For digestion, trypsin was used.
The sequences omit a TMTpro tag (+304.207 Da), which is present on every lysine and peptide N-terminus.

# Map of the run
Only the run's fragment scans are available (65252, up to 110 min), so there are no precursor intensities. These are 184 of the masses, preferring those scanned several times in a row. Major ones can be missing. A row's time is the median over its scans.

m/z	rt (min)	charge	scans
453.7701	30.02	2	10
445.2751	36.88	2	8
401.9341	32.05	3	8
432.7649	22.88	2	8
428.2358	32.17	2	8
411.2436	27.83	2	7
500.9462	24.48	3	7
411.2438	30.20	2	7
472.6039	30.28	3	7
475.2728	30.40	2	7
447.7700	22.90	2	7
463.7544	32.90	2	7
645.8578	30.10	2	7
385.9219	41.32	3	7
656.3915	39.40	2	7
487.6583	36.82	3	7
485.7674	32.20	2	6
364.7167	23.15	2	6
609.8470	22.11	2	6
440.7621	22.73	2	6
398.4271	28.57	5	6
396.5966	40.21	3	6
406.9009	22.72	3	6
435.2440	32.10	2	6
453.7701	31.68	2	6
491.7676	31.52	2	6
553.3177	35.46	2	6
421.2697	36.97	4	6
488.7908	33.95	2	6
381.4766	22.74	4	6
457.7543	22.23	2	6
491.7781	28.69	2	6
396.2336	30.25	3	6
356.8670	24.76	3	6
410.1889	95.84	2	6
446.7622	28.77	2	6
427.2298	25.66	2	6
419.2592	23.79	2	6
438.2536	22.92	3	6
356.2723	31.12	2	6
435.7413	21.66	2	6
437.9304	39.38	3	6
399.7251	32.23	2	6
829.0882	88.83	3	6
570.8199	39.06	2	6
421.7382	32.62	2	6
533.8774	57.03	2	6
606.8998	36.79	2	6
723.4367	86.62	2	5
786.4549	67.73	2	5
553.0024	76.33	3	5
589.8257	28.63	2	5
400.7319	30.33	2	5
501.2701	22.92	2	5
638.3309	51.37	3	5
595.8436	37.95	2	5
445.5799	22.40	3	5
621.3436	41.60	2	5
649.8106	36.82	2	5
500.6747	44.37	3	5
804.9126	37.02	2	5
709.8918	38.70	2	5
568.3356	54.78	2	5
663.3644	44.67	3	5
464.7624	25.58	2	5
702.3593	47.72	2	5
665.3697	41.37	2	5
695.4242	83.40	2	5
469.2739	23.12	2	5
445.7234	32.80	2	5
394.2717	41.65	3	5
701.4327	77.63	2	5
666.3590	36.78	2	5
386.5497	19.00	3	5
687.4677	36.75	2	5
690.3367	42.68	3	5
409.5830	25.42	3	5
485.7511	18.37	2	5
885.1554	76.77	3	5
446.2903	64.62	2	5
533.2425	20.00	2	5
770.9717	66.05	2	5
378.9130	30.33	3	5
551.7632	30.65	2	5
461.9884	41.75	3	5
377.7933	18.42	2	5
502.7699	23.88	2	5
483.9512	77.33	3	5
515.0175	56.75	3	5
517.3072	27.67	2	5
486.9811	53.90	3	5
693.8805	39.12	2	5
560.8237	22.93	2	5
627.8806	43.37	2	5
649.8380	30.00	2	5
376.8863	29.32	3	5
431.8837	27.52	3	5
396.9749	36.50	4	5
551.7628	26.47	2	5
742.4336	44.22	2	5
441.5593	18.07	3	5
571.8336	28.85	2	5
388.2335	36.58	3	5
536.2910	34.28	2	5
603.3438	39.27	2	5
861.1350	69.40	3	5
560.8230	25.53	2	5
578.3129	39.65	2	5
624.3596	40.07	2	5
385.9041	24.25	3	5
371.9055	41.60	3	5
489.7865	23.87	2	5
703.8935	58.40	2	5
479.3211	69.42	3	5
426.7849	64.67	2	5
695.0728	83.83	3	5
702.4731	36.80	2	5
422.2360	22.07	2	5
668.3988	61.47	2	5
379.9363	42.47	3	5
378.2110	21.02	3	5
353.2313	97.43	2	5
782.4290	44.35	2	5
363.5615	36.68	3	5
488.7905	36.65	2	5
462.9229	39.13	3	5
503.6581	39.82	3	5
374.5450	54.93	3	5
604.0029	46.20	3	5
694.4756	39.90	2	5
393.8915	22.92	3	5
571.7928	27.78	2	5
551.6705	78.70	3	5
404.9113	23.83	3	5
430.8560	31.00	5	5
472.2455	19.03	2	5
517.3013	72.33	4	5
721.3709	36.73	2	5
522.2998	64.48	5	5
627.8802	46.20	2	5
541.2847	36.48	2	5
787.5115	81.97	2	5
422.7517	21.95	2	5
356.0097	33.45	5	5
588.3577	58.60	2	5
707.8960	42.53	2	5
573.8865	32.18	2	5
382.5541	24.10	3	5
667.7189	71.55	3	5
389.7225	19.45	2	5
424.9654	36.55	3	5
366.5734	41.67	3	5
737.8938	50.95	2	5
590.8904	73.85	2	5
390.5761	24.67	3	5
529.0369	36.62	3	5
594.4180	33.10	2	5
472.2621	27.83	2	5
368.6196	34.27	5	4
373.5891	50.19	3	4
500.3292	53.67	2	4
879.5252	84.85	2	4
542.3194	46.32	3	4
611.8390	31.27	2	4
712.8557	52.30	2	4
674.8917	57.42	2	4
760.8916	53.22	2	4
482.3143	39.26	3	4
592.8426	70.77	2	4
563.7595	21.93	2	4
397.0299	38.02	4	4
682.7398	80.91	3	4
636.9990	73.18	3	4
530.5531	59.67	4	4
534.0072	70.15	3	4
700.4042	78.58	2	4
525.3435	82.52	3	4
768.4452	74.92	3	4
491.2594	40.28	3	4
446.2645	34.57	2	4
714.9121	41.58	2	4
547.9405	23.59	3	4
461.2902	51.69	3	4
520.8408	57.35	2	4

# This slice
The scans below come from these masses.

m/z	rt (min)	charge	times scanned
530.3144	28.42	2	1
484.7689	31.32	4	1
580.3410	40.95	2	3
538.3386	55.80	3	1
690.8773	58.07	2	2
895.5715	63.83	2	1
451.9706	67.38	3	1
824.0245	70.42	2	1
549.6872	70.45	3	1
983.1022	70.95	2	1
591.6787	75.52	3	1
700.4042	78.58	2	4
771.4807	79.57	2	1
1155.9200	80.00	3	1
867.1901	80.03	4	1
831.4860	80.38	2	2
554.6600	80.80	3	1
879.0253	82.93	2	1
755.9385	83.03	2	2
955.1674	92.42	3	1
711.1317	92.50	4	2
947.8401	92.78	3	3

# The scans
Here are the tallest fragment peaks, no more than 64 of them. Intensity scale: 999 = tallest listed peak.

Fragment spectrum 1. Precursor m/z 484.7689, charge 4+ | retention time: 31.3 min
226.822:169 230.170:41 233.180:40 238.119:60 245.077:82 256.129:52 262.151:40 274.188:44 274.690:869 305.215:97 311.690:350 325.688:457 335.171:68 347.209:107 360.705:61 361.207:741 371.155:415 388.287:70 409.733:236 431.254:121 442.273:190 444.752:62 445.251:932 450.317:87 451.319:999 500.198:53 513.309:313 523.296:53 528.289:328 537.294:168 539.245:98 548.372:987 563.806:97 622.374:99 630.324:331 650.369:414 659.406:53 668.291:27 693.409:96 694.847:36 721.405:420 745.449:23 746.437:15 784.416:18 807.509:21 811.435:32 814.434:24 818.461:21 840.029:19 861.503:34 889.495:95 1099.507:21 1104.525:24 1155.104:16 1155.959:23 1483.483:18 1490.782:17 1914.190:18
Possible peptides: {"HAHAPAPSADEPK": "confident"}
Ion assignments:
y1+ 451.32
y2+ 548.37
b6++ 445.25
y2++ 274.69
b4++ 361.21
b3++ 325.69
b4+ 721.41
internal PSAD 371.16
b3+ 650.37
b10++ 630.32
b8-H2O++ 528.29
b2+ 513.31
b5++ 409.73
b1+ 442.27
b8++ 537.29
a3+ 622.37
internal PAPSAD 539.25
whole tag 305.22
b9-H2O++ 563.81
a4+ 693.41
b6+ 889.50
internal DE 245.08
internal APS-H2O 238.12
y3-H2O+ 659.41
internal PSADE 500.20
internal APS 256.13
b11++ 694.85
a6+ 861.50
b5+ 818.46

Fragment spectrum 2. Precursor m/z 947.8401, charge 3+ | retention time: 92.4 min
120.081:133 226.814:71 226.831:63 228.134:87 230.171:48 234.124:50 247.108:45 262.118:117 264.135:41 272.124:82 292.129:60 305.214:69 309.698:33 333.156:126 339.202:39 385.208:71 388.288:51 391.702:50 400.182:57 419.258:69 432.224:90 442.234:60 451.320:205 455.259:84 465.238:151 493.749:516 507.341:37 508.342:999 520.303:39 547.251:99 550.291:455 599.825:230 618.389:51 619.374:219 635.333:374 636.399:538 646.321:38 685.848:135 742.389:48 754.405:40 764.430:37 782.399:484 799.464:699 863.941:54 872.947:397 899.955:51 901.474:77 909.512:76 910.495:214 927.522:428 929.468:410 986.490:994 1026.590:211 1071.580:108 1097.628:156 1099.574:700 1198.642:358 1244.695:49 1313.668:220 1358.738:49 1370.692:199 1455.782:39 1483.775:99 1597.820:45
Possible peptides: {"NTDFFGLVDGLNFAVQYQGK": "confident"}
Ion assignments:
y2+ 508.34
b6+ 986.49
b7+ 1099.57
y4+ 799.46
y3+ 636.40
b4+ 782.40
y5+ 927.52
b5+ 929.47
b3+ 635.33
b8+ 1198.64
b9+ 1313.67
y3-NH3+ 619.37
y5-NH3+ 910.50
y6+ 1026.59
y1+ 451.32
b10+ 1370.69
y7+ 1097.63
imm F 120.08
internal NFA 333.16
internal NF 262.12
a7+ 1071.58
b11+ 1483.78
internal GLNF 432.22
internal LN 228.13
internal VDG 272.12
a5+ 901.47
internal GLVD 385.21
b1+ 419.26
whole tag 305.21
internal QY 292.13
internal DGLN 400.18
y3-H2O+ 618.39
internal NF-CO 234.12
y9+ 1358.74
y8+ 1244.70
b12+ 1597.82
internal QY-CO 264.14
a4+ 754.41
a11+ 1455.78
b2+ 520.30

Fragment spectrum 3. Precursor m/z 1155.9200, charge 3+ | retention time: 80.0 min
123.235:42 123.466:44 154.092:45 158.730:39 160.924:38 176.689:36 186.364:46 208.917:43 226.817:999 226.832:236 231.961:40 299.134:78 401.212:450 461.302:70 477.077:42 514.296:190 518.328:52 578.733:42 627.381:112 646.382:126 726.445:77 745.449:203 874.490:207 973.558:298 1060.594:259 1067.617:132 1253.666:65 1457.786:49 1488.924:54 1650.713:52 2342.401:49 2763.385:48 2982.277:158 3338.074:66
Possible peptides: {"GVGQVEVSPNSVQGYDYEADGNGIVLLPER": "probable"}
Ion assignments:
y3+ 401.21
b7+ 973.56
b8+ 1060.59
b6+ 874.49
b5+ 745.45
y4+ 514.30
y10+ 1067.62
b4+ 646.38
y5+ 627.38
internal SPN 299.13
y6+ 726.45
b2+ 461.30
b3+ 518.33
b12+ 1457.79

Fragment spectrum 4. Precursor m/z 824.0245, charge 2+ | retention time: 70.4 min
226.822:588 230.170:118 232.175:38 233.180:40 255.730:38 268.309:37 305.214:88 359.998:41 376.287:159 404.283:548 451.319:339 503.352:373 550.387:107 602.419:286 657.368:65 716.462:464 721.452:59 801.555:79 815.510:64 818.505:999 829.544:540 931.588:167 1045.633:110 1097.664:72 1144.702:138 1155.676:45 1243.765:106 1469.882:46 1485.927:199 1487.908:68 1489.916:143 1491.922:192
Possible peptides: {"VVVNLPGNVK": "confident"}
Ion assignments:
y5+ 818.51
b1+ 404.28
b5+ 829.54
b4+ 716.46
b2+ 503.35
y1+ 451.32
b3+ 602.42
y6+ 931.59
a1+ 376.29
y8+ 1144.70
y7+ 1045.63
y2+ 550.39
y9+ 1243.77
whole tag 305.21
a5+ 801.56
b8+ 1097.66
parent-NH3++ 815.51
y4+ 721.45

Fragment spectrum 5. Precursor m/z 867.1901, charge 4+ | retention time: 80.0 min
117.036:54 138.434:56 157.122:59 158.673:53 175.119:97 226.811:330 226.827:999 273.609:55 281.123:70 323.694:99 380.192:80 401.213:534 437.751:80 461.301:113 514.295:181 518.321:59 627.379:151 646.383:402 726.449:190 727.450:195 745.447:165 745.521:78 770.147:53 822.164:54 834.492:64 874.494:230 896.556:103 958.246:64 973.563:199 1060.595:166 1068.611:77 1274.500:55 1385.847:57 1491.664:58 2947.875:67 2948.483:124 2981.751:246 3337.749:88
The same neutral mass as scan 3, at another charge and at about the same time. Shared peaks include that scan's b5+, b6+, b7+, b8+, y3+, y4+, y5+ and y6+.
Possible peptides: {"GVGQVEVSPNSVQGYDYEADGNGIVLLPER": "probable"}
Ion assignments:
y3+ 401.21
b4+ 646.38
b6+ 874.49
b7+ 973.56
b5-H2O+ 727.45
y6+ 726.45
y4+ 514.30
b8+ 1060.60
b5+ 745.45
y5+ 627.38
b2+ 461.30
y8+ 896.56
y1+ 175.12
b3+ 518.32

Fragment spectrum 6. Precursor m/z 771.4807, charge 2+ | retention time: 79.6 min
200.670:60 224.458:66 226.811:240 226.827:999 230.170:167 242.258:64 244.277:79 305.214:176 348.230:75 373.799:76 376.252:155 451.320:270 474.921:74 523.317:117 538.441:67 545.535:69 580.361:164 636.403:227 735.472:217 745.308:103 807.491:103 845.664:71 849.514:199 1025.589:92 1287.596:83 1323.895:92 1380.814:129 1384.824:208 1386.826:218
Possible peptides: {"AFLVNIEK": "confident"}
Ion assignments:
y1+ 451.32
b3+ 636.40
b4+ 735.47
b5+ 849.51
whole tag 305.21
y2+ 580.36
b1+ 376.25
b2+ 523.32
y4+ 807.49

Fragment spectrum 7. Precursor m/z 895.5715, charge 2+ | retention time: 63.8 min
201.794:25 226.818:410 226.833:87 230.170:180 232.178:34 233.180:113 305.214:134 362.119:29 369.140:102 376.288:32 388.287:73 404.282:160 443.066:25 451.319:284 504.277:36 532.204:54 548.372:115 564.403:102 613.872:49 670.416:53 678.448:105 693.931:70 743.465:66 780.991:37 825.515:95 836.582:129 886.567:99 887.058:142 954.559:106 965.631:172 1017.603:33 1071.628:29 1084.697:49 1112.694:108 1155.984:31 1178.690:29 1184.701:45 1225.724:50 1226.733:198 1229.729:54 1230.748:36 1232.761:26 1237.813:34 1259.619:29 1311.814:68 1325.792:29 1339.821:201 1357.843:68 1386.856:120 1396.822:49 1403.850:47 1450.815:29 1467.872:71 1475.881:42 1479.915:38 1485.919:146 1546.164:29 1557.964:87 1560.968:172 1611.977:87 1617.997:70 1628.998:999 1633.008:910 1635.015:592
Possible peptides: {"VKEFNLK": "confident"}
Ion assignments:
y1+ 451.32
b6+ 1339.82
b5+ 1226.73
b3+ 965.63
b1+ 404.28
parent-NH3++ 887.06
whole tag 305.21
b2+ 836.58
y6+ 1386.86
b4+ 1112.69
y5+ 954.56
y3+ 678.45
y2+ 564.40
parent-H2O++ 886.57
y4+ 825.52
y6++ 693.93
b6++ 670.42
a4+ 1084.70
b5++ 613.87
a1+ 376.29

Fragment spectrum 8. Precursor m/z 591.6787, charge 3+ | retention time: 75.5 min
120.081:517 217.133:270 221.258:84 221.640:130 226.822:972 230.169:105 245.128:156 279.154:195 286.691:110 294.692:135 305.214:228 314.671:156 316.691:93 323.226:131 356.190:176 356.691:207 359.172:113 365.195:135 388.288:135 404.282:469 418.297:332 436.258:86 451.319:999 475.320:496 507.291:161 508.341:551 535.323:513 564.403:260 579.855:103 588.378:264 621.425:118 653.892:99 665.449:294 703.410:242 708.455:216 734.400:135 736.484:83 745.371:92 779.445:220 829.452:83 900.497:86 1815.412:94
Possible peptides: {"VAPMQSFSLGK": "confident"}
Ion assignments:
y1+ 451.32
y2+ 508.34
imm F 120.08
b2+ 475.32
b1+ 404.28
b4+ 703.41
whole tag 305.21
y4+ 708.46
y3+ 621.43
b6-H2O+ 900.50

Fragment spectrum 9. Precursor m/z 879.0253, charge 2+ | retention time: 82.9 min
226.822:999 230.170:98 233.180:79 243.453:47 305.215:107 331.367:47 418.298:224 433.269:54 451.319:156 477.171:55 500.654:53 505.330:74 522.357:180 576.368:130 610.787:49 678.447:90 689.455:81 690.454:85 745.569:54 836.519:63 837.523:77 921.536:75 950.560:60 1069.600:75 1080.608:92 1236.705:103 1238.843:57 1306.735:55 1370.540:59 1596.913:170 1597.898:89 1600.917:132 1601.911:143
Possible peptides: {"LSALFNEGVAK": "confident"}
Ion assignments:
b1+ 418.30
y2+ 522.36
y1+ 451.32
b3+ 576.37
whole tag 305.22
y4+ 678.45
b4+ 689.46
y6+ 921.54
b2+ 505.33
b5+ 836.52
b6+ 950.56
b10+ 1306.74

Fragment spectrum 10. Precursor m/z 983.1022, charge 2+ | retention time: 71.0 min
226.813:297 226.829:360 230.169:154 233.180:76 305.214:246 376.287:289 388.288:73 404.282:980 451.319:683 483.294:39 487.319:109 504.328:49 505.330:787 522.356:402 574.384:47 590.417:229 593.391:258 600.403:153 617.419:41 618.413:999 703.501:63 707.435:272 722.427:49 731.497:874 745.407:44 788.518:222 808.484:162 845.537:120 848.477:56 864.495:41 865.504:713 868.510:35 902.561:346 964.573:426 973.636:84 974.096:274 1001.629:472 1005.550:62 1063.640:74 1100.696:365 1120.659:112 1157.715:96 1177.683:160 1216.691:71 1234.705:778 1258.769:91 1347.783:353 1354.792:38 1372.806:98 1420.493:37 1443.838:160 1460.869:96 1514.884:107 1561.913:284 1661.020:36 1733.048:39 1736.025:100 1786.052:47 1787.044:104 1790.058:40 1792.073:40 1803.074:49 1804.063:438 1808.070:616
Possible peptides: {"VTIIGGGVVGTNAAK": "confident"}
Ion assignments:
b3+ 618.41
b1+ 404.28
b4+ 731.50
b2+ 505.33
y11+ 1234.71
y6+ 865.50
y1+ 451.32
b8+ 1001.63
y7+ 964.57
y2+ 522.36
b9+ 1100.70
y12+ 1347.78
b7+ 902.56
a1+ 376.29
y14+ 1561.91
parent-H2O++ 974.10
y4+ 707.44
y3+ 593.39
whole tag 305.21
a3+ 590.42
b5+ 788.52
y5+ 808.48
b13+ 1443.84
y10+ 1177.68
b3-H2O+ 600.40
b6+ 845.54
y9+ 1120.66
b2-H2O+ 487.32
b14+ 1514.88
b12+ 1372.81
b10+ 1157.72
y13+ 1460.87
b11+ 1258.77
a8+ 973.64
y8+ 1063.64
y11-H2O+ 1216.69
a4+ 703.50
y6-NH3+ 848.48
y13-NH3++ 722.43
b12-H2O+ 1354.79

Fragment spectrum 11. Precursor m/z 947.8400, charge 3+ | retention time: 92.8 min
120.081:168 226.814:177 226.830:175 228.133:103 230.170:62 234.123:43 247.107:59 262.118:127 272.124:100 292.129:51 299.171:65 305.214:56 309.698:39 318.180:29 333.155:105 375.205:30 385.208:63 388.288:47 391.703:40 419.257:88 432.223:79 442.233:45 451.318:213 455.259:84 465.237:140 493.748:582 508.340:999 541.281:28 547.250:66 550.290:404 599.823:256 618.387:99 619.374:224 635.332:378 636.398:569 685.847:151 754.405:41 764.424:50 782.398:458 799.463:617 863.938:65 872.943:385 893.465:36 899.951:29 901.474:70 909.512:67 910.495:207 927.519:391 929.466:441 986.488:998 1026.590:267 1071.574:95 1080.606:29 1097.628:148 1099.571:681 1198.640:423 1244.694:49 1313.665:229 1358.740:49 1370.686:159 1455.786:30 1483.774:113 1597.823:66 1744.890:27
Same precursor as scan 2 and at about the same time. Shared peaks include scan 2's y2+, y3+, y4+, y5+, y6+, y7+, y8+ and y9+.
Possible peptides: {"NTDFFGLVDGLNFAVQYQGK": "confident"}
Ion assignments:
y2+ 508.34
b6+ 986.49
b7+ 1099.57
y4+ 799.46
y3+ 636.40
b4+ 782.40
b5+ 929.47
b8+ 1198.64
y5+ 927.52
b3+ 635.33
y6+ 1026.59
b9+ 1313.67
y3-NH3+ 619.37
y1+ 451.32
y5-NH3+ 910.50
imm F 120.08
b10+ 1370.69
y7+ 1097.63
internal NF 262.12
b11+ 1483.77
internal NFA 333.16
internal LN 228.13
internal VDG 272.12
y3-H2O+ 618.39
a7+ 1071.57
b1+ 419.26
internal GLNF 432.22
a5+ 901.47
b12+ 1597.82
internal AVQ 299.17
internal GLVD 385.21
whole tag 305.21
internal QY 292.13
y8+ 1244.69
y9+ 1358.74
internal NF-CO 234.12
a4+ 754.41
a11+ 1455.79
internal LNF 375.21
internal FGL 318.18
y7-NH3+ 1080.61
b13+ 1744.89

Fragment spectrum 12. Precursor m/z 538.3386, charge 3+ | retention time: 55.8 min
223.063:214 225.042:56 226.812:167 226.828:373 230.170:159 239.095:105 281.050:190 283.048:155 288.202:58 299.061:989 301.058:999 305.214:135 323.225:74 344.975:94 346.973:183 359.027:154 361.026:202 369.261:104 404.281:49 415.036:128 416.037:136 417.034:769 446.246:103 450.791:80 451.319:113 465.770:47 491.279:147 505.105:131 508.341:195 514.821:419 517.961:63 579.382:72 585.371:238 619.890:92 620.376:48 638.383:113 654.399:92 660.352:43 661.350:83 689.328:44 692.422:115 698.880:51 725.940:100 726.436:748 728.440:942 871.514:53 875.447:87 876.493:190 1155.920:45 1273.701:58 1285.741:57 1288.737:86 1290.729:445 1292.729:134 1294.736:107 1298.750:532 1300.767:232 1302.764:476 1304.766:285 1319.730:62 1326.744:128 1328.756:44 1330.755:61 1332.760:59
Possible peptides: {"KYQPLSLR": "probable"}
Ion assignments:
b3++ 514.82
y5+ 585.37
y7+ 876.49
whole tag 305.21
b1++ 369.26
b5++ 619.89
b6-H2O++ 654.40
b2++ 450.79
y2+ 288.20

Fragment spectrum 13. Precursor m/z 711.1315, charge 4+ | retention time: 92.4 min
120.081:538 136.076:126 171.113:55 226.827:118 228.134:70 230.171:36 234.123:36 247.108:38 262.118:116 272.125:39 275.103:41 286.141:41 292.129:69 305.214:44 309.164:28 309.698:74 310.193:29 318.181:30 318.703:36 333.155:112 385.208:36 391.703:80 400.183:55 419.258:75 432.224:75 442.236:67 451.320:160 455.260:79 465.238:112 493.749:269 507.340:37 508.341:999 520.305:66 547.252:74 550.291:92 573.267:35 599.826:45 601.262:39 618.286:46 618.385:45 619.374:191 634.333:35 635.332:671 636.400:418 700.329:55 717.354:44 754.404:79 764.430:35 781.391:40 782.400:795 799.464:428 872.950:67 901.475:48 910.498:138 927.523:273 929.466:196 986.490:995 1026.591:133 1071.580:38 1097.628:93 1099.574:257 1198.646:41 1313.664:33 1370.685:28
The same neutral mass as scan 11, in a different charge state and at about the same time. Shared peaks include that scan's b10+, y1+, y2+, y3+, y4+, y5+, y6+ and y7+.
Possible peptides: {"NTDFFGLVDGLNFAVQYQGK": "confident"}
Ion assignments:
y2+ 508.34
b6+ 986.49
b4+ 782.40
b3+ 635.33
imm F 120.08
y4+ 799.46
y3+ 636.40
y5+ 927.52
b7+ 1099.57
b5+ 929.47
y3-NH3+ 619.37
y1+ 451.32
y5-NH3+ 910.50
y6+ 1026.59
imm Y 136.08
internal NF 262.12
internal NFA 333.16
y7+ 1097.63
a4+ 754.40
internal GLNF 432.22
b1+ 419.26
internal LN 228.13
internal QY 292.13
b2+ 520.31
internal GL 171.11
internal DGLN 400.18
a5+ 901.48
y3-H2O+ 618.39
whole tag 305.21
b8+ 1198.65
internal DGL 286.14
internal VDG 272.13
a7+ 1071.58
internal NF-CO 234.12
y3++ 318.70
internal GLVD 385.21
b9+ 1313.66
internal FGL 318.18
y3-NH3++ 310.19
b10+ 1370.69

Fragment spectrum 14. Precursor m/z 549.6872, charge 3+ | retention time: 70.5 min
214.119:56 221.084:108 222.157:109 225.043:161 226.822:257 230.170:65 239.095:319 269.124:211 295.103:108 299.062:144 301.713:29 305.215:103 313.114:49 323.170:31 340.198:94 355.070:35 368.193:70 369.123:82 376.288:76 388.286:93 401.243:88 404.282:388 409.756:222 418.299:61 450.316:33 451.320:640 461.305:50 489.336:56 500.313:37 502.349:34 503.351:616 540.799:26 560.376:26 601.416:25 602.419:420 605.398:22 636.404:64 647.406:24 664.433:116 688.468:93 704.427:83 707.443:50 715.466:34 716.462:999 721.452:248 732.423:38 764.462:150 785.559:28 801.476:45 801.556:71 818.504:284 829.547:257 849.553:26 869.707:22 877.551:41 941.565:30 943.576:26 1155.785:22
Same neutral mass as scan 4, in a different charge state and at about the same time. Shared peaks include that scan's b1+, b2+, b3+, b4+, b5+, y1+, y4+ and y5+.
Possible peptides: {"VVVNLPGNVK": "confident"}
Ion assignments:
b4+ 716.46
y1+ 451.32
b2+ 503.35
b3+ 602.42
b1+ 404.28
y5+ 818.50
b5+ 829.55
y4+ 721.45
y5++ 409.76
internal PGN 269.12
y3+ 664.43
whole tag 305.22
a4+ 688.47
y5-NH3++ 401.24
y4-NH3+ 704.43
a1+ 376.29
a5+ 801.56
internal PGNV 368.19
internal VN 214.12
y5-NH3+ 801.48
y3-NH3+ 647.41

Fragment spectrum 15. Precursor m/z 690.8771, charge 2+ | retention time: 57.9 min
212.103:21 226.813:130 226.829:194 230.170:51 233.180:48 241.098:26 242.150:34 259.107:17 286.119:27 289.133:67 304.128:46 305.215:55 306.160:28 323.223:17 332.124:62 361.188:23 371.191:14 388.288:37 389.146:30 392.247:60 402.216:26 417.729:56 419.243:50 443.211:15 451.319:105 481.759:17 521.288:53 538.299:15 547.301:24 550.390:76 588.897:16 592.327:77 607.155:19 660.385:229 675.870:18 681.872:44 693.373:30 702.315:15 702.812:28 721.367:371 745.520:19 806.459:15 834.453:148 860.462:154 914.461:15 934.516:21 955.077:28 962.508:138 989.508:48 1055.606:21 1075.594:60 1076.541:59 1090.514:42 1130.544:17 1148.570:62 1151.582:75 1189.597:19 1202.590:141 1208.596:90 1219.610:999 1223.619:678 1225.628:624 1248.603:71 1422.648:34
Possible peptides: {"SEAEIQLMR": "confident"}
Ion assignments:
b4+ 721.37
y5+ 660.39
y7+ 860.46
b5+ 834.45
b6+ 962.51
b3+ 592.33
y2-NH3+ 289.13
b1+ 392.25
b7+ 1075.59
whole tag 305.22
b2+ 521.29
y3+ 419.24
y8+ 989.51
parent-H2O++ 681.87
a4+ 693.37
y2+ 306.16
y3-NH3+ 402.22
y4+ 547.30
a6+ 934.52
b8-NH3+ 1189.60
a5+ 806.46
internal EAEI 443.21
internal EIQ 371.19

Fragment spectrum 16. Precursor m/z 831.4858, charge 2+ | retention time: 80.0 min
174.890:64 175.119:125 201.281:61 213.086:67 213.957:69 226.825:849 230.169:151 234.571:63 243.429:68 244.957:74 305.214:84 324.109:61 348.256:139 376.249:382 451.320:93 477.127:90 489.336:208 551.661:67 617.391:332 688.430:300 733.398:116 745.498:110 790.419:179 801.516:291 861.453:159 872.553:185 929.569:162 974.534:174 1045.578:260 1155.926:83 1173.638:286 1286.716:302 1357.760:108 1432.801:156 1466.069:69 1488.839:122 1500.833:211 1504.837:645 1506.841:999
Possible peptides: {"ALQAIAGPFSQVR": "confident"}
Ion assignments:
b1+ 376.25
b3+ 617.39
y12+ 1286.72
b4+ 688.43
b5+ 801.52
y11+ 1173.64
y10+ 1045.58
b2+ 489.34
b6+ 872.55
y7+ 790.42
y9+ 974.53
b7+ 929.57
y8+ 861.45
a1+ 348.26
y1+ 175.12
y6+ 733.40
whole tag 305.21

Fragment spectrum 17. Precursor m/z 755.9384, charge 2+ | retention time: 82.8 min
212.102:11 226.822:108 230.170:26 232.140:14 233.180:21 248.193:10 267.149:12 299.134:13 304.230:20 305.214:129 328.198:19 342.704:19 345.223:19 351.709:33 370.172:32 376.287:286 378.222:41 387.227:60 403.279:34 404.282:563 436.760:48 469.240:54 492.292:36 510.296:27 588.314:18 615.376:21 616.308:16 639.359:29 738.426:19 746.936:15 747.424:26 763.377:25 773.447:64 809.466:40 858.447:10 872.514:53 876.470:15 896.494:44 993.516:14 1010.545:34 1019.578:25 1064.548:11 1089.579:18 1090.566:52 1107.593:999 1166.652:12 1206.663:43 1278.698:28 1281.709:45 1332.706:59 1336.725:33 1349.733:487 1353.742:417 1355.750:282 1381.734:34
Possible peptides: {"VPNSAVFFLGR": "confident"}
Ion assignments:
y10+ 1107.59
b1+ 404.28
a1+ 376.29
whole tag 305.21
b5+ 773.45
internal PNSAV 469.24
b6+ 872.51
y10-NH3+ 1090.57
y8+ 896.49
y7+ 809.47
y4+ 492.29
y9+ 1010.55
internal PNSA 370.17
y5+ 639.36
parent-NH3++ 747.42
b7+ 1019.58
b3+ 615.38
y3+ 345.22
y3-NH3+ 328.20
y6+ 738.43
y10-H2O+ 1089.58
internal PNSAVF 616.31
parent-H2O++ 746.94
y9-NH3+ 993.52
y2+ 232.14
internal PNS 299.13
b8+ 1166.65
internal PN 212.10

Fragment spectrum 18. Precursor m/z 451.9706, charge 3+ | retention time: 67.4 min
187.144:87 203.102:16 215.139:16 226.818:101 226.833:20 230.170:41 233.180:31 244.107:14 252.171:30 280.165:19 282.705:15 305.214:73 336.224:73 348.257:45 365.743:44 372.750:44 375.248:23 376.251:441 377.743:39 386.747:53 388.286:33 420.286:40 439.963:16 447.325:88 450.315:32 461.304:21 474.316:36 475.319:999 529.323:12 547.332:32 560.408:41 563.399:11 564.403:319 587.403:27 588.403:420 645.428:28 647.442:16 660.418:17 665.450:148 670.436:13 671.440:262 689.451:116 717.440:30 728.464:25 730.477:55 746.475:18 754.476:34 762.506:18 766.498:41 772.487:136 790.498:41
Possible peptides: {"AVLTTLK": "probable"}
Ion assignments:
b2+ 475.32
b1+ 376.25
b3+ 588.40
y2+ 564.40
b4-H2O+ 671.44
y3+ 665.45
b5-H2O+ 772.49
b4+ 689.45
a2+ 447.33
internal LT-CO 187.14
whole tag 305.21
a1+ 348.26
a3+ 560.41
b5+ 790.50
y4+ 766.50
a5+ 762.51
y3-H2O+ 647.44
internal TT 203.10
internal LT 215.14
y2++ 282.71

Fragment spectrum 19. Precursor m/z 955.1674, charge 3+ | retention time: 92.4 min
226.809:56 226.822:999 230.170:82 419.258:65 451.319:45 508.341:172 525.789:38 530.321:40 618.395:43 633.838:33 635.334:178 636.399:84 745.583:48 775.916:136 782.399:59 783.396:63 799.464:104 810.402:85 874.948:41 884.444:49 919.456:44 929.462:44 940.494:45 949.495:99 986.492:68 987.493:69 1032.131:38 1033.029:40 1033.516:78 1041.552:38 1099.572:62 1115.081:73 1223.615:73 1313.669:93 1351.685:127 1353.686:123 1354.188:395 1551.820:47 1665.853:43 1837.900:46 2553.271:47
Possible peptides: no peptide assigned

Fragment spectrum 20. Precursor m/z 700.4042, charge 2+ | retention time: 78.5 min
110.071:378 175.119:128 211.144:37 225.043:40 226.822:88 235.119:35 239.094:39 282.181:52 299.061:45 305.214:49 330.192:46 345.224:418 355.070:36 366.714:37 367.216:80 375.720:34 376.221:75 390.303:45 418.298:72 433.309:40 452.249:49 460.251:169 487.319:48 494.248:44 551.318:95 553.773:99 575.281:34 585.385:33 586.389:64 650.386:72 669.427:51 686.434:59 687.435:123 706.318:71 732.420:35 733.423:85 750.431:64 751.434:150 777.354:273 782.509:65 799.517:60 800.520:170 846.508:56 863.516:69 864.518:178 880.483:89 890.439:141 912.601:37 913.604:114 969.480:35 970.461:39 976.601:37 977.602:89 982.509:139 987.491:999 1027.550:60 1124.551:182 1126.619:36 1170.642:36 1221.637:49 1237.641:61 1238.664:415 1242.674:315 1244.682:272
Possible peptides: {"ISGFGNFVVR": "probable"}
Ion assignments:
y9+ 982.51
y1+ 175.12
b6+ 880.48
b1+ 418.30
b7+ 1027.55
whole tag 305.21
b2-H2O+ 487.32
a1+ 390.30
b8+ 1126.62
Apparently also in the isolation window: M[Oxidation]VVTLIHPIAMDDGLR [z=3] - y3+ 345.22, y4+ 460.25, b2+ 551.32, y5+ 575.28, b3+ 650.39, y6+ 706.32, b4+ 751.43, y7+ 777.35, b5+ 864.52, y8+ 890.44, b6+ 977.60, y9+ 987.49, y10+ 1124.55, y11+ 1237.64

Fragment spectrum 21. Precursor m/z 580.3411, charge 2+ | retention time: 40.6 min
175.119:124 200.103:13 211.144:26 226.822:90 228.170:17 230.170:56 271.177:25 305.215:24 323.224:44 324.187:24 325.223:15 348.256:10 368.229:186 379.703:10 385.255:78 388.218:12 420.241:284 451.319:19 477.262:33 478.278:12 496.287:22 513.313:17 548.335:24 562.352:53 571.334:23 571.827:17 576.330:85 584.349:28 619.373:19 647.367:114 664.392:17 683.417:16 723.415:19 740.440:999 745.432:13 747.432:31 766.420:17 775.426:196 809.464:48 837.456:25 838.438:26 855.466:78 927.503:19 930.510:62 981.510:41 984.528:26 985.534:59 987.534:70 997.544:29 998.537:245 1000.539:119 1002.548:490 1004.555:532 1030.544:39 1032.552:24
Possible peptides: {"N[Deamidated]GVAQPLR": "confident"}
Ion assignments:
y7+ 740.44
b1+ 420.24
b5+ 775.43
y3-NH3+ 368.23
y1+ 175.12
b4+ 647.37
b3+ 576.33
y3+ 385.26
b2+ 477.26
a5+ 747.43
y5+ 584.35
internal PL 211.14
y2-NH3+ 271.18
whole tag 305.22
a3+ 548.34
parent-H2O++ 571.33
y4-NH3+ 496.29
a4+ 619.37
y7-NH3+ 723.42
parent-NH3++ 571.83
y4+ 513.31
y6+ 683.42
internal AQ 200.10

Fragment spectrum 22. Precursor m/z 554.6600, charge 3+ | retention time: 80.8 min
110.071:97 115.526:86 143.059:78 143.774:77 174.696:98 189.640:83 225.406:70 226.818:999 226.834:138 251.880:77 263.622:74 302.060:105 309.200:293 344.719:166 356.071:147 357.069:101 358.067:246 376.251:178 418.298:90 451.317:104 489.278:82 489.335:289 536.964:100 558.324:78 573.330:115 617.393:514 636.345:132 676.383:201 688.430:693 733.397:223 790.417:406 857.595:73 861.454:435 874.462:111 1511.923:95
Same neutral mass as scan 16, in a different charge state. The peaks in common include that scan's b1+, b2+, b3+, b4+, y6+, y7+ and y8+.
Possible peptides: {"ALQAIAGPFSQVR": "confident"}
Ion assignments:
b4+ 688.43
b3+ 617.39
y8+ 861.45
y7+ 790.42
b2+ 489.34
y6+ 733.40
b1+ 376.25
y5+ 636.35
y4+ 489.28

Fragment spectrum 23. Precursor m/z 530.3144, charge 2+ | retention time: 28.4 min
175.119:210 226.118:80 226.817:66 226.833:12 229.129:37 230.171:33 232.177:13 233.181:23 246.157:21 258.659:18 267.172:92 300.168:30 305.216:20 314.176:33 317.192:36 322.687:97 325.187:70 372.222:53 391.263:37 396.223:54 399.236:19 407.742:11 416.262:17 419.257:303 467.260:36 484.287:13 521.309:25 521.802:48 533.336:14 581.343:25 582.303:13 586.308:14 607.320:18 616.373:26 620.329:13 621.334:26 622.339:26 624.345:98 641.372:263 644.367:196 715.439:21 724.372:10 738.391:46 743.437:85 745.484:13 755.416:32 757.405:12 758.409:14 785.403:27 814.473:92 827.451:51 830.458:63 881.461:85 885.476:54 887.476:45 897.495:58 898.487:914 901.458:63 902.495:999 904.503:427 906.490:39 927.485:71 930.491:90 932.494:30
Possible peptides: {"NPQVAAR": "confident"}
Ion assignments:
b1+ 419.26
y6+ 641.37
y1+ 175.12
b3+ 644.37
y6-NH3+ 624.35
b5+ 814.47
b4+ 743.44
internal PQV 325.19
internal PQVA 396.22
parent-NH3++ 521.80
y2-NH3+ 229.13
a1+ 391.26
y3+ 317.19
internal PQVAA 467.26
y3-NH3+ 300.17
a3+ 616.37
parent-H2O++ 521.31
a4+ 715.44
y2+ 246.16
whole tag 305.22
y4-NH3+ 399.24
y4+ 416.26

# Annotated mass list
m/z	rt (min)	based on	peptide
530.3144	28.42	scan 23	NPQVAAR
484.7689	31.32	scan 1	HAHAPAPSADEPK
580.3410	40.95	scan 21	N[Deamidated]GVAQPLR
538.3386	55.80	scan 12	KYQPLSLR
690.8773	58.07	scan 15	SEAEIQLMR
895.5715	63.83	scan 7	VKEFNLK
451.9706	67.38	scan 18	AVLTTLK
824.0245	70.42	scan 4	VVVNLPGNVK
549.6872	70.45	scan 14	VVVNLPGNVK
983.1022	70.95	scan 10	VTIIGGGVVGTNAAK
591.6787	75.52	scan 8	VAPMQSFSLGK
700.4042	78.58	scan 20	ISGFGNFVVR
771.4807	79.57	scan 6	AFLVNIEK
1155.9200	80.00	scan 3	GVGQVEVSPNSVQGYDYEADGNGIVLLPER
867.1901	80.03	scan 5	GVGQVEVSPNSVQGYDYEADGNGIVLLPER
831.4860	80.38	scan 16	ALQAIAGPFSQVR
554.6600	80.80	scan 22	ALQAIAGPFSQVR
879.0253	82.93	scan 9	LSALFNEGVAK
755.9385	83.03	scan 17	VPNSAVFFLGR
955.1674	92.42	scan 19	unknown
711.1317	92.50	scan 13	NTDFFGLVDGLNFAVQYQGK
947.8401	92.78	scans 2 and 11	NTDFFGLVDGLNFAVQYQGK